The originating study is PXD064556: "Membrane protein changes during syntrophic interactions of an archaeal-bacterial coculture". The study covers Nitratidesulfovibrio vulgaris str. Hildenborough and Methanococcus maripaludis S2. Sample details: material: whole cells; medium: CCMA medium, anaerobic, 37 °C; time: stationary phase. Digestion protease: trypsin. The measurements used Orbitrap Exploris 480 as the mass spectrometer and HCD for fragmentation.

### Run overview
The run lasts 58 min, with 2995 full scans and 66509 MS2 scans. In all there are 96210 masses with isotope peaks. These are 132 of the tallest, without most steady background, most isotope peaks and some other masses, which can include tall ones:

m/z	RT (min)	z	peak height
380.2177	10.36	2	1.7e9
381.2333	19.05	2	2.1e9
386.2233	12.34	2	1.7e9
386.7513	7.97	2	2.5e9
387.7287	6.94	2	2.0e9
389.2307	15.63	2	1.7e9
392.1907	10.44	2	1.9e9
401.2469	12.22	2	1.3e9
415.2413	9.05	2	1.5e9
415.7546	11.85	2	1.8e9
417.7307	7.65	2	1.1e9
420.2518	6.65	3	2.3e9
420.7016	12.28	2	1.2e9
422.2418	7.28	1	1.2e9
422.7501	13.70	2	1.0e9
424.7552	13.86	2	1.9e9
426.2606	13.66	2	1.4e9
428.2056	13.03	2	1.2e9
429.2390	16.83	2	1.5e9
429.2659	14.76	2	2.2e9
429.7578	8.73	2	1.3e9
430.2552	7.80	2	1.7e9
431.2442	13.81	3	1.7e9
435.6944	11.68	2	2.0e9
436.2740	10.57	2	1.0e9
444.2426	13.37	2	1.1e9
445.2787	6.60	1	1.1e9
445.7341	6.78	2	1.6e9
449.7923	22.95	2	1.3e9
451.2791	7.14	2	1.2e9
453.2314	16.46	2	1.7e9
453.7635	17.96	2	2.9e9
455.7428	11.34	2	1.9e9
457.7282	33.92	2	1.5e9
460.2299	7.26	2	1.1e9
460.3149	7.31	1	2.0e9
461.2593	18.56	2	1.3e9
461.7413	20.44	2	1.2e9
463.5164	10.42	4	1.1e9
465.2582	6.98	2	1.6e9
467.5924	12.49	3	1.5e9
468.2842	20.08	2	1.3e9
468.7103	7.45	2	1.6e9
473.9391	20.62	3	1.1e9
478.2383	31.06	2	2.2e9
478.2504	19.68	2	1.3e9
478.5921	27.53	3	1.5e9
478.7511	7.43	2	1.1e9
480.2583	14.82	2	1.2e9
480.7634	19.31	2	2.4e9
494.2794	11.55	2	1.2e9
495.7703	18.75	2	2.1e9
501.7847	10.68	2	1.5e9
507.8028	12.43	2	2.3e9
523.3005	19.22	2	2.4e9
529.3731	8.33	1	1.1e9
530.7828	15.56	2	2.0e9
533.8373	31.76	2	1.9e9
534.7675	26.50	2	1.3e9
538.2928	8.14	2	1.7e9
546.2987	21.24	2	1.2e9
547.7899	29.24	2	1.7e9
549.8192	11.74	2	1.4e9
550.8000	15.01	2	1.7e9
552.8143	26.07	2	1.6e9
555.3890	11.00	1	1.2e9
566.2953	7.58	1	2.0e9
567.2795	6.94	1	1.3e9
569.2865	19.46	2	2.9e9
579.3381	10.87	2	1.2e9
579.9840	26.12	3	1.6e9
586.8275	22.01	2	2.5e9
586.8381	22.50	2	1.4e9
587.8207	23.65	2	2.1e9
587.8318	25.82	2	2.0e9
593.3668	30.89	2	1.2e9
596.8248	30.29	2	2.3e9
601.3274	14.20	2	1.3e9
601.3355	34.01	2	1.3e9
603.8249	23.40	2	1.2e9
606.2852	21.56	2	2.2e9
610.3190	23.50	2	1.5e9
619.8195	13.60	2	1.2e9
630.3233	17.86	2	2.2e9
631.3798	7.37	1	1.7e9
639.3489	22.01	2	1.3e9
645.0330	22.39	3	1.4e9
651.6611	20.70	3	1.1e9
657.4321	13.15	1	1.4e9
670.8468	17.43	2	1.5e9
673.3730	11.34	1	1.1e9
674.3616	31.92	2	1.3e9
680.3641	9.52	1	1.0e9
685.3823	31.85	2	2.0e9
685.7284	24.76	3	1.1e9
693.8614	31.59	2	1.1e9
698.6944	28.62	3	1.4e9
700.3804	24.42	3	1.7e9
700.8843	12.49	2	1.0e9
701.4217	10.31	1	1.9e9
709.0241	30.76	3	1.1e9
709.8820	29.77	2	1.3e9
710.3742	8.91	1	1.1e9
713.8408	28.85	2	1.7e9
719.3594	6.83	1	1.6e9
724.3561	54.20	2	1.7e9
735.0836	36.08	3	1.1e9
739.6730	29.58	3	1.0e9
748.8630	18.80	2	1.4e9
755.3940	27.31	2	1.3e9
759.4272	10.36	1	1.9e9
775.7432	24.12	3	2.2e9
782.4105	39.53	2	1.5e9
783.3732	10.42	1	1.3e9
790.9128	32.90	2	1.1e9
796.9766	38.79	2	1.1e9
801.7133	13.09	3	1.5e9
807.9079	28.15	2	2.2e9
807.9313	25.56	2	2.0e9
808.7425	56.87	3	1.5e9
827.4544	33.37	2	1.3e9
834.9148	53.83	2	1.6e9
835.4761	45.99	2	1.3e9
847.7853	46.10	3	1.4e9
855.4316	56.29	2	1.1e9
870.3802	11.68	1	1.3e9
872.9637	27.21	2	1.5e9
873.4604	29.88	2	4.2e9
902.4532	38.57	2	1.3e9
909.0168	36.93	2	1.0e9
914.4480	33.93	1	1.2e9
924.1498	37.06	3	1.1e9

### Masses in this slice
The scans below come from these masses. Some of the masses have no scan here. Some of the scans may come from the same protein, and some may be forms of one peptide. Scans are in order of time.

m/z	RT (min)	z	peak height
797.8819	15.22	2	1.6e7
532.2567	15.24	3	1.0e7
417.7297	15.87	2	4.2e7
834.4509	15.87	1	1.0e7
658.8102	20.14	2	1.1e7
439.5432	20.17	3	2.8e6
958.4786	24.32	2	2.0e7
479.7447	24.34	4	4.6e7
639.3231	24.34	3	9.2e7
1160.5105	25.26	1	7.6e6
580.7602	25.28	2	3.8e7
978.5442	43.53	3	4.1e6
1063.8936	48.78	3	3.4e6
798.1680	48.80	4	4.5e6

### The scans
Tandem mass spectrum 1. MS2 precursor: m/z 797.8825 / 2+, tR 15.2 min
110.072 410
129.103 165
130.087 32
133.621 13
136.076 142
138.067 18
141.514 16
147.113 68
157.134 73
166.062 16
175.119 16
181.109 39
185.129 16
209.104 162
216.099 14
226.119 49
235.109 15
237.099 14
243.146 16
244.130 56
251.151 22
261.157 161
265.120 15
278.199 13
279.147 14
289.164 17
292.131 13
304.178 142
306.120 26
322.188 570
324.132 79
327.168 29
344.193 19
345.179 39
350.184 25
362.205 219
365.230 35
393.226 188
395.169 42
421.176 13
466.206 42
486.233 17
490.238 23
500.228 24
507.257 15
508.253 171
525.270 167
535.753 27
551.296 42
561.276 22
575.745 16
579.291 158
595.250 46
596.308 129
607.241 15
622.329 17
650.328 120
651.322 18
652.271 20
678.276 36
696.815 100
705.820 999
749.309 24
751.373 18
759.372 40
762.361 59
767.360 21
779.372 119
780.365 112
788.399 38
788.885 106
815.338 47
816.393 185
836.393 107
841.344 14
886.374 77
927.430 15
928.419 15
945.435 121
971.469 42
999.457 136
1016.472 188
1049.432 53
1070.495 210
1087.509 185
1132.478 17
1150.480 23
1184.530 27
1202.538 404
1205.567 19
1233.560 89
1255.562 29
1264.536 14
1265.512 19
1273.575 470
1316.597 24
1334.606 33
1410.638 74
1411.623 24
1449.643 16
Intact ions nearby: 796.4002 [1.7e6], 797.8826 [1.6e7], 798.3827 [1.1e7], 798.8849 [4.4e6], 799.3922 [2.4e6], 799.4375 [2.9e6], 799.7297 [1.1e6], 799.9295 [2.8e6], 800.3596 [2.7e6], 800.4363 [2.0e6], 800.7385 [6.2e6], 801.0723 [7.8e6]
Likeliest peptide: AIHADAAEGYAYTNK
Est. probability: 0.99
Ions assigned:
705.82  y13(2+)
322.19  b3
1273.58  y12
110.07  Imm-H
1202.54  y11
362.21  y3
1070.50  b11
1016.47  y9
393.23  b4
816.39  y7
1087.51  y10
508.25  b5
525.27  y4
129.10  y1-H2O
209.10  int HA
261.16  y2
579.29  b6
304.18  b3-H2O
136.08  Imm-Y
999.46  b10
596.31  y5
945.44  y8
650.33  b7
779.37  b8
836.39  b9
696.82  y13-H2O(2+)
1233.56  b12
324.13  int HAD
1410.64  y13
157.13  a2
147.11  y1
762.36  y14(2+)
244.13  y2-NH3
551.30  a6
395.17  int HADA
759.37  y6
181.11  int HA-CO
345.18  y3-NH3
365.23  a4
1334.61  b13
130.09  y1-NH3
1255.56  y12-H2O
535.75  b11(2+)
1184.53  y11-H2O
500.23  b10(2+)
1316.60  b13-H2O
490.24  b5-H2O
561.28  b6-H2O
251.15  int IH
1205.57  a12
344.19  y3-H2O
751.37  a8
622.33  a7
243.15  y2-H2O
185.13  b2
507.26  y4-H2O
265.12  int YT
927.43  y8-H2O
235.11  int YA
216.10  int TN
421.18  int AEGY
292.13  int GYA

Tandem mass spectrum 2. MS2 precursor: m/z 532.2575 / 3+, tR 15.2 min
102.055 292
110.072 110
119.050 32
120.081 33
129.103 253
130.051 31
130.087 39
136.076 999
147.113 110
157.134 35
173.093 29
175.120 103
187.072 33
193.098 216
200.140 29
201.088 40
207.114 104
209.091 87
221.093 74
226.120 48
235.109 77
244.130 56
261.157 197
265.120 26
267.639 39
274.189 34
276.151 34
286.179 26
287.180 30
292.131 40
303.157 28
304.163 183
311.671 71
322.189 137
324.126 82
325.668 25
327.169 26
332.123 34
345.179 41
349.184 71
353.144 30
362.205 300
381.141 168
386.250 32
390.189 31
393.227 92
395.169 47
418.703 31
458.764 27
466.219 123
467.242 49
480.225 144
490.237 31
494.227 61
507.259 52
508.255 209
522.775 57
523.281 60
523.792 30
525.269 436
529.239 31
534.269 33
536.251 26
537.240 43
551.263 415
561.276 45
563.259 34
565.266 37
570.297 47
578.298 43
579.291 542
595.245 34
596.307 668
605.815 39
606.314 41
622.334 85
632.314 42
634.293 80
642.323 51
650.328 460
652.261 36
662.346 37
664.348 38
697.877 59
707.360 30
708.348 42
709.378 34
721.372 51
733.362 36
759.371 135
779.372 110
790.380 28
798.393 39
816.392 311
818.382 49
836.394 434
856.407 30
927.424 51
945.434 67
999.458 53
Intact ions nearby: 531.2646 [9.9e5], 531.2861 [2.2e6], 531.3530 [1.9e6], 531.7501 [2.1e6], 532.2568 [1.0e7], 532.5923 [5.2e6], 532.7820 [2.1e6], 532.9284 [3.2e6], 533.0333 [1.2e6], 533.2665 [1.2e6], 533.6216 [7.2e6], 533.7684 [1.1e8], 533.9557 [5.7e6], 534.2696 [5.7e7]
Same neutral mass as scan 1, at another charge and at about the same time. Shared peaks include that scan's y1, y2, y3, y4, y5, y6, y7 and y8.
Likeliest peptide: AIHADAAEGYAYTNK
Est. probability: 0.99
Ions assigned:
136.08  Imm-Y
596.31  y5
579.29  b6
650.33  b7
525.27  y4
836.39  b9
816.39  y7
362.21  y3
102.06  Imm-E
129.10  y1-H2O
193.10  int GY-CO
508.26  b5
261.16  y2
322.19  b3
759.37  y6
147.11  y1
110.07  Imm-H
779.37  b8
207.11  int YA-CO
393.23  b4
622.33  a7
235.11  int YA
221.09  int GY
945.43  y8
244.13  y2-NH3
999.46  b10
507.26  y4-H2O
927.42  y8-H2O
818.38  b9-H2O
395.17  int HADA
561.28  b6-H2O
578.30  y5-H2O
632.31  b7-H2O
345.18  y3-NH3
201.09  int AE
292.13  int GYA
130.09  y1-NH3
157.13  a2
187.07  int AD
418.70  b9(2+)
390.19  b8(2+)
173.09  y3-NH3(2+)
265.12  int YT
325.67  b7(2+)

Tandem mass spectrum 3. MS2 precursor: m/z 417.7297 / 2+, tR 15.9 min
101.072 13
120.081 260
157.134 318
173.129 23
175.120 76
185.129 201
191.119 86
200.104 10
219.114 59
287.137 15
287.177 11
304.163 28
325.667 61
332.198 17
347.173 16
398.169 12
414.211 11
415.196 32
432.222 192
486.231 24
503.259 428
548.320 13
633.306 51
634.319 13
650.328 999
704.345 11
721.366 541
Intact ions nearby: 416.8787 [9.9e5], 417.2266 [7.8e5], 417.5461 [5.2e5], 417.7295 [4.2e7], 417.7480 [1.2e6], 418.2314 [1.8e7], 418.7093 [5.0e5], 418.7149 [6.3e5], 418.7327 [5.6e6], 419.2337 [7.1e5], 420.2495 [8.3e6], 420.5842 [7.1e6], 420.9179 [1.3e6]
Likeliest peptide: LAFAQER
Est. probability: 0.99
Ions assigned:
650.33  y5
721.37  y6
503.26  y4
157.13  a2
120.08  Imm-F
185.13  b2
432.22  y3
191.12  int AF-CO
175.12  y1
325.67  y5(2+)
219.11  int AF
633.31  y5-NH3
415.20  y3-NH3
304.16  y2
486.23  y4-NH3
332.20  b3
347.17  int FAQ
287.14  y2-NH3
101.07  Imm-Q
414.21  y3-H2O
704.35  y6-NH3
200.10  int AQ

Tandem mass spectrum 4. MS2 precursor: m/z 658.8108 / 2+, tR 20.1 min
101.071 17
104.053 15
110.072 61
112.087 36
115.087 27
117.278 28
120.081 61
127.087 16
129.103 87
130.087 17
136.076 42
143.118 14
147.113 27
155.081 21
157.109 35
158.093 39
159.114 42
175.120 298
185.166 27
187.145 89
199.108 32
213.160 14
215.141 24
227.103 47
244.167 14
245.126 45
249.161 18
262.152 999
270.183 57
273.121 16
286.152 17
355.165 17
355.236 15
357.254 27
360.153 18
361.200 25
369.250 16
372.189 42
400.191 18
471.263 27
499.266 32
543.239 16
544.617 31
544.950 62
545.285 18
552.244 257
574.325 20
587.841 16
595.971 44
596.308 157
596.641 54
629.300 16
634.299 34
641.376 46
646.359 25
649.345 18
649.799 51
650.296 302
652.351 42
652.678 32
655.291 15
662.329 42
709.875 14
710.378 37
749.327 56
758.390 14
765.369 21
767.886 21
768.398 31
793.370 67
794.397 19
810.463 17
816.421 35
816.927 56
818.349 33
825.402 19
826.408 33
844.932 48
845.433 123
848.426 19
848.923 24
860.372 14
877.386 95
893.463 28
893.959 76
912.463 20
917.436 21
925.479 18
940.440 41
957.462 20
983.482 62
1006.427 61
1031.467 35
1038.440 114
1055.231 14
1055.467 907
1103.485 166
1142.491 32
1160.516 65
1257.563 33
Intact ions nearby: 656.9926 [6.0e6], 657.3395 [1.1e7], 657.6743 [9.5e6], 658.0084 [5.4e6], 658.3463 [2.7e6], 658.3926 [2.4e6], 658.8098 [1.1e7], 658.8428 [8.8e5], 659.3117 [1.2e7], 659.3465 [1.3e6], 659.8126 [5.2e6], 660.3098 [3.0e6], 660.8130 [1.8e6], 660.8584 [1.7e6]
Likeliest peptide: RENVYMFDSR
Est. probability: 0.99
Ions assigned:
262.15  y2
1055.47  b8
650.30  precursor-NH3(2+)
175.12  y1
1038.44  b8-NH3
793.37  b6
1160.52  y9
120.08  Imm-F
649.80  precursor-H2O(2+)
245.13  y2-NH3
662.33  b5
136.08  Imm-Y
940.44  b7
158.09  y1-NH3
112.09  Imm-R-NH3
157.11  y1-H2O
1031.47  y8
818.35  y6
1142.49  b9
499.27  b4
360.15  y3-NH3
286.15  b2
655.29  y5
104.05  Imm-M
Probable co-eluting peptide: TLPEQDSGEWR (2+), giving b2 215.14, y2 361.20, y5 634.30, y6 749.33, y7 877.39, y8 1006.43, y9 1103.49

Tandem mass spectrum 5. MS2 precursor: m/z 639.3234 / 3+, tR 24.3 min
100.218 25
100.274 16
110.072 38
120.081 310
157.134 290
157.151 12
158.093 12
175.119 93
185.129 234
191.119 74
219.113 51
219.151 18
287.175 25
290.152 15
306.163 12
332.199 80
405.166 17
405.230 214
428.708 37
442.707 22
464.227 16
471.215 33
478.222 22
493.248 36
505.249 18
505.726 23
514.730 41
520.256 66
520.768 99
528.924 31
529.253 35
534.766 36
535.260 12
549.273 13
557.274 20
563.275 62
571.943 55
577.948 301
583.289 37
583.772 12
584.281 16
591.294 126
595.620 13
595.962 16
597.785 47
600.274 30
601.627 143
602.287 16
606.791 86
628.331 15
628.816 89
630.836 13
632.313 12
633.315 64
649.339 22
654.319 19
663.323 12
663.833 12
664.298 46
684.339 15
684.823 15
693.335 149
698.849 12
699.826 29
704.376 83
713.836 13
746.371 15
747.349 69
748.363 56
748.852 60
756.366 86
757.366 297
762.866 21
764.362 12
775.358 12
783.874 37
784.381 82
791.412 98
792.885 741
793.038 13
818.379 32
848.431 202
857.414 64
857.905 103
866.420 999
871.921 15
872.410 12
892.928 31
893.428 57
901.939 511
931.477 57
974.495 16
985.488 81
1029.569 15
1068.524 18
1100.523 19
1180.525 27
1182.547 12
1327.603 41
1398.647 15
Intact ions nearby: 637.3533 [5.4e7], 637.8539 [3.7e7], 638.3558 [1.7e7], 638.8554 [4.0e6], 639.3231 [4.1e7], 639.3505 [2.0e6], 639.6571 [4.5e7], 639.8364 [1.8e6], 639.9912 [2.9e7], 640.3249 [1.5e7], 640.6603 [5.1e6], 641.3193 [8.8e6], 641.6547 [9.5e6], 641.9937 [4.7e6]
Against scan 3, the neutral mass is about 1081.50 Da heavier. The peaks in common include scan 3's b2, b3 and y1. Moved by the same mass, divided by the ion's charge: scan 3's y5(2+) to 866.42 (y15(2+) here).
Likeliest peptide: LAFAQERDHGSLADVMR
Est. probability: 0.99
Ions assigned:
866.42  y15(2+)
792.89  y14(2+)
901.94  y16(2+)
120.08  Imm-F
577.95  y15(3+)
757.37  y13(2+)
157.13  a2
185.13  b2
405.23  y3
848.43  y8
693.34  y12(2+)
601.63  y16(3+)
591.29  y5
857.91  y15-NH3(2+)
791.41  y7
175.12  y1
628.82  y11(2+)
756.37  b14(2+)
606.79  b11(2+)
704.38  y6
784.38  y14-NH3(2+)
985.49  y9
332.20  b3
191.12  int AF-CO
520.26  y4
633.32  precursor-H2O(3+)
857.41  y15-H2O(2+)
563.28  b10(2+)
748.85  y13-NH3(2+)
893.43  y16-NH3(2+)
931.48  b8
748.36  y13-H2O(2+)
219.11  int AF
597.79  b11-H2O(2+)
110.07  Imm-H
783.87  y14-H2O(2+)
534.77  b9(2+)
493.25  y9(2+)
892.93  y16-H2O(2+)
528.92  y14(3+)
1100.52  y10
1068.52  b9
684.82  y12-NH3(2+)
684.34  y12-H2O(2+)
290.15  int AFA
306.16  y2
158.09  y1-NH3
698.85  b13(2+)

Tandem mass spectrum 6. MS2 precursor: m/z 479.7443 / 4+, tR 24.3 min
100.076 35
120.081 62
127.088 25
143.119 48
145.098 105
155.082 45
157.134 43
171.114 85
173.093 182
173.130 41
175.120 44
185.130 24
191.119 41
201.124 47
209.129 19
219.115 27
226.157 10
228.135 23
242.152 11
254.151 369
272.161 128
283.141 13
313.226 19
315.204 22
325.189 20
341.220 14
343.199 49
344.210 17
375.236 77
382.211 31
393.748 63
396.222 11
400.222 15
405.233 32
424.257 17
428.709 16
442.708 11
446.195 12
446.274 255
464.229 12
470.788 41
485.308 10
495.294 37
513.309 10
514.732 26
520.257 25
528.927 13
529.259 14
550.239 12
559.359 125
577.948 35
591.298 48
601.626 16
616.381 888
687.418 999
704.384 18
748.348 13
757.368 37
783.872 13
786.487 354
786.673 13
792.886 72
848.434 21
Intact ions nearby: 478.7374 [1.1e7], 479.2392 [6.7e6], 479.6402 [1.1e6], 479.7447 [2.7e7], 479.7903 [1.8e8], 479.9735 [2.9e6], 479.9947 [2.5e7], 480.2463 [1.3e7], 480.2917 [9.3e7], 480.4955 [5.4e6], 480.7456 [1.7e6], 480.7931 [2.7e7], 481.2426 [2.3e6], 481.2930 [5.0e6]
The same neutral mass as scan 5, at another charge and at about the same time. Recurring here: scan 5's y5, y6, y8, y13(2+), y14(2+), y14(3+), y15(3+) and y16(3+).
Likeliest peptide: LAFAQERDHGSLADVMR
Est. probability: 0.90
Ions assigned:
792.89  y14(2+)
120.08  Imm-F
591.30  y5
175.12  y1
157.13  a2
757.37  y13(2+)
577.95  y15(3+)
405.23  y3
520.26  y4
185.13  b2
848.43  y8
704.38  y6
601.63  y16(3+)
529.26  y14(3+)+i
528.93  y14(3+)
783.87  y14-H2O(2+)
Probable co-eluting peptide: ATVAGLASLR (2+), giving b2 173.09, b3 272.16, b4 343.20, y3 375.24, b5 400.22, y4 446.27, b6 513.31, y5 559.36, y6 616.38, y7 687.42, y8 786.49

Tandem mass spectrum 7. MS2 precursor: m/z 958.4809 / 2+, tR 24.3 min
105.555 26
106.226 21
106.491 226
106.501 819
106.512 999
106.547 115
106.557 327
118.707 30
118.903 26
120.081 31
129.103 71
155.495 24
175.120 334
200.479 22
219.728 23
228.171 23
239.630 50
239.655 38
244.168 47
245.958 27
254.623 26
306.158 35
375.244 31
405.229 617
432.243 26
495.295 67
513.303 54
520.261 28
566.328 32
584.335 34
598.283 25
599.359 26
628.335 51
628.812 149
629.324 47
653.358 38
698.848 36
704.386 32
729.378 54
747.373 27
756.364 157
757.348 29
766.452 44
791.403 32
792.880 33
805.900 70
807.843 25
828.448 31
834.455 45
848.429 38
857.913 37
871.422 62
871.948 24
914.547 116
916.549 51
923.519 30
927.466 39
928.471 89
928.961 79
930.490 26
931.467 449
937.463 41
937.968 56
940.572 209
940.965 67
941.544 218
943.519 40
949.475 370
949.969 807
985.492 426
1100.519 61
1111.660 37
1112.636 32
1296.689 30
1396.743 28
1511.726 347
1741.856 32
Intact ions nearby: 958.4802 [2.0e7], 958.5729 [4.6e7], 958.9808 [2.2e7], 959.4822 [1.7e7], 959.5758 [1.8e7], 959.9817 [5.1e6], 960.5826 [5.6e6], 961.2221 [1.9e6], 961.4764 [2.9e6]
The same neutral mass as scan 6, in a different charge state and at about the same time. The peaks in common include scan 6's y1, y3, y4, y6, y8 and y14(2+).
Likeliest peptide: LAFAQERDHGSLADVMR
Est. probability: 0.99
Ions assigned:
949.97  precursor-NH3(2+)
405.23  y3
931.47  b8
985.49  y9
949.48  precursor-H2O(2+)
1511.73  b14
175.12  y1
756.36  b14(2+)
628.81  y11(2+)
805.90  b15(2+)
871.42  b16(2+)
1100.52  y10
848.43  y8
857.91  y15-NH3(2+)
698.85  b13(2+)
306.16  y2
792.88  y14(2+)
704.39  y6
791.40  y7
1741.86  b16
120.08  Imm-F
520.26  y4
747.37  b14-H2O(2+)
598.28  b11-NH3(2+)

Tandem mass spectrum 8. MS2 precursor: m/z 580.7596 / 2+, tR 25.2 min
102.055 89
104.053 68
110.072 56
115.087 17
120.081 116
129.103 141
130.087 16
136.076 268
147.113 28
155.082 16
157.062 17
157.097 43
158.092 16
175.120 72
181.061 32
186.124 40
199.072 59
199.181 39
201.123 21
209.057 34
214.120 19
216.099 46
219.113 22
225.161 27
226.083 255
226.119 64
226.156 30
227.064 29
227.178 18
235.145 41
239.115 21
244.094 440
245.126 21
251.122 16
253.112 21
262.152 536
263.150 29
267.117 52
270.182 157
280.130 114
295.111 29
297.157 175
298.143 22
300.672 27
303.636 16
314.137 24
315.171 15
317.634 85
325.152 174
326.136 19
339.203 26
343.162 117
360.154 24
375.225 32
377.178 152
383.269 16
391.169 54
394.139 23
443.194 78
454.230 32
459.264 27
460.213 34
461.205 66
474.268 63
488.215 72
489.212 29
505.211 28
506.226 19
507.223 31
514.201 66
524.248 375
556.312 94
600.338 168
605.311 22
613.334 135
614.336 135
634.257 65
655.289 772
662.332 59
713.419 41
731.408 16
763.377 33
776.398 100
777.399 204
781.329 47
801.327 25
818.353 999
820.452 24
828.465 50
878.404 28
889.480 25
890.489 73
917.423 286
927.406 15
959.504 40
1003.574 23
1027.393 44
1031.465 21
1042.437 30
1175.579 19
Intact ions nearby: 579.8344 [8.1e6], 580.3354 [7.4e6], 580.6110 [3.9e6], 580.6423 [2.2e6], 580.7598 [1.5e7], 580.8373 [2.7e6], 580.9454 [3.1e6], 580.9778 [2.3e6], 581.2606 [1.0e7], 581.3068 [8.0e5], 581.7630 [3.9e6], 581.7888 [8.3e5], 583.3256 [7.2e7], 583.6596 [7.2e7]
Compared with scan 4, the neutral mass is about 156.10 Da lighter. The peaks in common include that scan's y1, y2, y5, y6 and y8. Moved by the same mass: scan 4's b4 to 343.16 (b3 here), b5 to 506.23 (b4 here).
Likeliest peptide: ENVYMFDSR
Est. probability: 0.99
Ions assigned:
818.35  y6
655.29  y5
262.15  y2
244.09  b2
524.25  y4
917.42  y7
136.08  Imm-Y
226.08  b2-H2O
325.15  b3-H2O
377.18  y3
343.16  b3
120.08  Imm-F
102.06  a1
488.22  b4-H2O
175.12  y1
104.05  Imm-M
267.12  int YM-CO
216.10  a2
186.12  int NV-CO
507.22  y4-NH3
295.11  int YM
227.06  b2-NH3
801.33  y6-NH3
360.15  y3-NH3
1031.47  y8
245.13  y2-NH3
214.12  int NV
326.14  b3-NH3
506.23  b4
158.09  y1-NH3
315.17  a3
Probable co-eluting peptide: HTHEEFMDLPQIDK (3+), giving y1 147.11, b2 239.12, y3 375.23, y5 600.34, b5 634.26, y6 713.42, b6 781.33, b8 1027.39

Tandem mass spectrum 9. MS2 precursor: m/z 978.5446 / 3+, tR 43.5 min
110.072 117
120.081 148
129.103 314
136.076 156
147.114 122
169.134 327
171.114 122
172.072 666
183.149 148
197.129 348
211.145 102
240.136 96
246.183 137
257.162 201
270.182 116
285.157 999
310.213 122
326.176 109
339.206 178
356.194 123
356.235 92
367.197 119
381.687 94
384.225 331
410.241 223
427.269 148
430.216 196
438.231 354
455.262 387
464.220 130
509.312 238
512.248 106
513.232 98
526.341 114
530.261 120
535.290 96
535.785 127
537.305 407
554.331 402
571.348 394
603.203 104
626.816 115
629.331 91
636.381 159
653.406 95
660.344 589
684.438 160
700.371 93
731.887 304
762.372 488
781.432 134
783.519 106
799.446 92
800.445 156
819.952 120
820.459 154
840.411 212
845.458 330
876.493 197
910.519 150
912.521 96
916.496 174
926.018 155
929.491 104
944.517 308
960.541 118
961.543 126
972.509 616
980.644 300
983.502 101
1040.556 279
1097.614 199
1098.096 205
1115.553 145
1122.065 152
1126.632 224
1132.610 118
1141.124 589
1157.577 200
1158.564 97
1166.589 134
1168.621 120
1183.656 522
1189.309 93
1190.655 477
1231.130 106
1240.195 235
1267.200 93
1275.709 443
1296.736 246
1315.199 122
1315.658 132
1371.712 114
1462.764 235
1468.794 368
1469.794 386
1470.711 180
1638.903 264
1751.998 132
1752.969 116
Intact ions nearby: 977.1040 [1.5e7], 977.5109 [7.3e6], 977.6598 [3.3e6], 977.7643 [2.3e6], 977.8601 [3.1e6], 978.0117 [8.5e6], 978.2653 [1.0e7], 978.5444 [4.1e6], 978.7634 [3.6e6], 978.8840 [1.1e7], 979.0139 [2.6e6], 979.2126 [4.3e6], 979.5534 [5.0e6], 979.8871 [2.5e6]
Likeliest peptide: GNLVAVVSNGTAVLGLGDIGPLAGKPVMEGK
Est. probability: 0.98
Ions assigned:
285.16  b3
172.07  b2
660.34  y6
1141.12  y24(2+)
1183.66  y12
1190.66  y25(2+)
1275.71  y27(2+)
537.31  b6-NH3
554.33  b6
455.26  b5
1469.79  y15+i
1468.79  y15
438.23  b5-NH3
197.13  int PV
384.23  b4
845.46  y8
169.13  int PV-CO
129.10  y1-H2O
1638.90  y17
1296.74  y13
1240.20  y26(2+)
1126.63  y11
257.16  a3
1097.61  y23(2+)
876.49  y18(2+)
339.21  int GPLA
916.50  y9
636.38  b7-NH3
926.02  y19(2+)
820.46  y17(2+)+i
427.27  a5
183.15  int PL-CO
1752.00  y18
464.22  y4
961.54  y20(2+)
171.11  int VA
147.11  y1
819.95  y17(2+)
367.20  b4-NH3
1132.61  y24-NH3(2+)
270.18  int VAV
526.34  a6
211.15  int PL
653.41  b7
1267.20  y27-NH3(2+)

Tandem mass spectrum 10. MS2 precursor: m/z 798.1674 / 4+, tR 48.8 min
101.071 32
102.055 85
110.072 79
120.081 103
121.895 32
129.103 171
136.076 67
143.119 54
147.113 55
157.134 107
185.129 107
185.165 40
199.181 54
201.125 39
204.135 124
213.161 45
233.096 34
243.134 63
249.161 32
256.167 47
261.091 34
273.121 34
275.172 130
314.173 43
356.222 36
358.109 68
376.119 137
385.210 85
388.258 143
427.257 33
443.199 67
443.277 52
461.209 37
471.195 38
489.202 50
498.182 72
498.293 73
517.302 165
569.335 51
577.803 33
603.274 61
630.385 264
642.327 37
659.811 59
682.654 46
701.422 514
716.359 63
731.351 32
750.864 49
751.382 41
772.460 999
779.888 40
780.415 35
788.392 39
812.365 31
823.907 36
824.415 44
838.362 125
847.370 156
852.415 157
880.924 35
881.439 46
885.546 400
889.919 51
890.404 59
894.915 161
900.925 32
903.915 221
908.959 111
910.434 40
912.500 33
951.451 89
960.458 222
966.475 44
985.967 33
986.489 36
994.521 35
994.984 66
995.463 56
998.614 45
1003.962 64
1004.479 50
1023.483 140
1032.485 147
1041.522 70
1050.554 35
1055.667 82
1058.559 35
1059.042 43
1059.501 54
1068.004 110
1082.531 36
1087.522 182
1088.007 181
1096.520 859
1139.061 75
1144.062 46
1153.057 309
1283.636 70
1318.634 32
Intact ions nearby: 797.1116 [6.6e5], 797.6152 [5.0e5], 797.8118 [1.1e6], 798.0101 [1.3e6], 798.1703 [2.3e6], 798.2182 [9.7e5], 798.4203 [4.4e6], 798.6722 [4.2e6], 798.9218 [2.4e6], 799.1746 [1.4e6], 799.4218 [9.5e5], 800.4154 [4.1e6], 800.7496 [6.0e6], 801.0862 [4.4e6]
Likeliest peptide: EMDIPVFHDDQHGTAIISGAGLIAALELAGK
Est. probability: 0.99
Ions assigned:
772.46  y8
1096.52  b21(2+)
701.42  y7
885.55  y9
1153.06  b22(2+)
630.39  y6
960.46  b17(2+)
903.92  b16(2+)
1088.01  b21-NH3(2+)
129.10  y1-H2O
517.30  y5
894.92  b16-H2O(2+)
847.37  b15(2+)
1032.49  b19(2+)
388.26  y4
1023.48  b19-H2O(2+)
376.12  b3
275.17  y3
838.36  b15-H2O(2+)
204.14  y2
1068.00  b20(2+)
185.13  int AI
157.13  int AI-CO
120.08  Imm-F
951.45  b8-H2O
385.21  int AALE
102.06  a1
110.07  Imm-H
358.11  b3-H2O
1003.96  b18(2+)
243.13  int LE
995.46  b18-NH3(2+)
147.11  y1
1059.50  b20-NH3(2+)
443.28  y9(2+)
489.20  b4
256.17  int IAA
1144.06  b22-H2O(2+)
314.17  int ALE
201.13  int IS
471.20  b4-H2O
461.21  a4
356.22  int LEL
233.10  a2
273.12  int SGAG
261.09  b2
427.26  int ALEL
101.07  Imm-Q
731.35  b21(3+)

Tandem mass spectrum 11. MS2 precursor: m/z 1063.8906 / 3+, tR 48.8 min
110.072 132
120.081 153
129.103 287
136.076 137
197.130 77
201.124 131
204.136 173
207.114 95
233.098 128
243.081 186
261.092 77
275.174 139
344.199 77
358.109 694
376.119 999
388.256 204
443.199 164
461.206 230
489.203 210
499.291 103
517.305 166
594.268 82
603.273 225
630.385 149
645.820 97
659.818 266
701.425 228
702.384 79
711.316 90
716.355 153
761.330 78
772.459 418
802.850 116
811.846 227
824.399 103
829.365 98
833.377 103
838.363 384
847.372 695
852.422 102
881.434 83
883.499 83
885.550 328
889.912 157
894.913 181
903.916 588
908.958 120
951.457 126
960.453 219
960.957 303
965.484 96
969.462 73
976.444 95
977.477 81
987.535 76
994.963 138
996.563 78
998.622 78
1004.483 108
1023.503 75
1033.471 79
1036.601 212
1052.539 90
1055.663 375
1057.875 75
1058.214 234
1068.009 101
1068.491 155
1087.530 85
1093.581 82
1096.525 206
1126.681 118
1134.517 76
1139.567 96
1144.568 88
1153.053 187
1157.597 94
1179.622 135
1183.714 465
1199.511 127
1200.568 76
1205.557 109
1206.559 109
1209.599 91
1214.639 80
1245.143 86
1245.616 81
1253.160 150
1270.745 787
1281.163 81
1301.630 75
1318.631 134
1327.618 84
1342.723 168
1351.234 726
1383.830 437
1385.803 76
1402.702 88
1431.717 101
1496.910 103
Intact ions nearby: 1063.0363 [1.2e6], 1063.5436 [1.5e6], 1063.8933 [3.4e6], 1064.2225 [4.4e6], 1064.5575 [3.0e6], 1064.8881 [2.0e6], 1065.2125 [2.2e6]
Same neutral mass as scan 10, in a different charge state and at about the same time. Recurring here: that scan's y2, y3, y4, y5, y6, y7, y8 and y9.
Likeliest peptide: EMDIPVFHDDQHGTAIISGAGLIAALELAGK
Est. probability: 0.99
Ions assigned:
376.12  b3
1270.75  y14
1351.23  y27(2+)
847.37  b15(2+)
358.11  b3-H2O
903.92  b16(2+)
1183.71  y13
1383.83  y15
772.46  y8
838.36  b15-H2O(2+)
1055.66  y11
885.55  y9
960.96  b17(2+)+i
129.10  y1-H2O
1058.21  precursor-NH3(3+)
461.21  a4
701.43  y7
811.85  b14(2+)
960.45  b17(2+)
489.20  b4
1096.53  b21(2+)
388.26  y4
1153.05  b22(2+)
243.08  b2-H2O
894.91  b16-H2O(2+)
204.14  y2
1342.72  y27-NH3(2+)
517.31  y5
120.08  Imm-F
1253.16  y25(2+)
630.39  y6
275.17  y3
994.96  b18-H2O(2+)
1179.62  y24(2+)
110.07  Imm-H
201.12  int IS
233.10  a2
1199.51  b10
951.46  b8-H2O
1126.68  y12
802.85  b14-H2O(2+)
1496.91  y16
499.29  y5-H2O
1068.01  b20(2+)
1209.60  b23(2+)
711.32  int PVFHDD
761.33  b13(2+)
998.62  y10
261.09  b2
197.13  int PV
344.20  int PVF
1057.88  precursor-H2O(3+)
969.46  b8

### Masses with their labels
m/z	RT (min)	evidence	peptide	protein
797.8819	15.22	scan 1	AIHADAAEGYAYTNK	NADP-dependent malic enzyme-related protein (Q72F04)
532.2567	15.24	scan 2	AIHADAAEGYAYTNK	NADP-dependent malic enzyme-related protein (Q72F04)
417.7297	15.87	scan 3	LAFAQER	NADP-dependent malic enzyme-related protein (Q72F04)
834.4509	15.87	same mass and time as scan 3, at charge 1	LAFAQER	NADP-dependent malic enzyme-related protein (Q72F04)
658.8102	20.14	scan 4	RENVYMFDSR	NADP-dependent malic enzyme-related protein (Q72F04)
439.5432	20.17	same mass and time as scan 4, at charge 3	RENVYMFDSR	NADP-dependent malic enzyme-related protein (Q72F04)
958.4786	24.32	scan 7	LAFAQERDHGSLADVMR	NADP-dependent malic enzyme-related protein (Q72F04)
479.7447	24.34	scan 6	LAFAQERDHGSLADVMR	NADP-dependent malic enzyme-related protein (Q72F04)
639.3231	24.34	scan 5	LAFAQERDHGSLADVMR	NADP-dependent malic enzyme-related protein (Q72F04)
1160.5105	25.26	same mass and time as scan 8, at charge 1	ENVYMFDSR	NADP-dependent malic enzyme-related protein (Q72F04)
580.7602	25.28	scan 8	ENVYMFDSR	NADP-dependent malic enzyme-related protein (Q72F04)
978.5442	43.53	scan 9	GNLVAVVSNGTAVLGLGDIGPLAGKPVMEGK	NADP-dependent malic enzyme-related protein (Q72F04)
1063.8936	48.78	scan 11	EMDIPVFHDDQHGTAIISGAGLIAALELAGK	NADP-dependent malic enzyme-related protein (Q72F04)
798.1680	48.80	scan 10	EMDIPVFHDDQHGTAIISGAGLIAALELAGK	NADP-dependent malic enzyme-related protein (Q72F04)

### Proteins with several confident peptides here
- Scans 1, 2, 3, 4, 5, 6, 7, 8, 9, 10 and 11: 7 peptides of NADP-dependent malic enzyme-related protein (DVU_0414, Q72F04, Nitratidesulfovibrio vulgaris). These scans cover residues 49-94, 153-183, 213-222 and 237-253 of its 439 residues.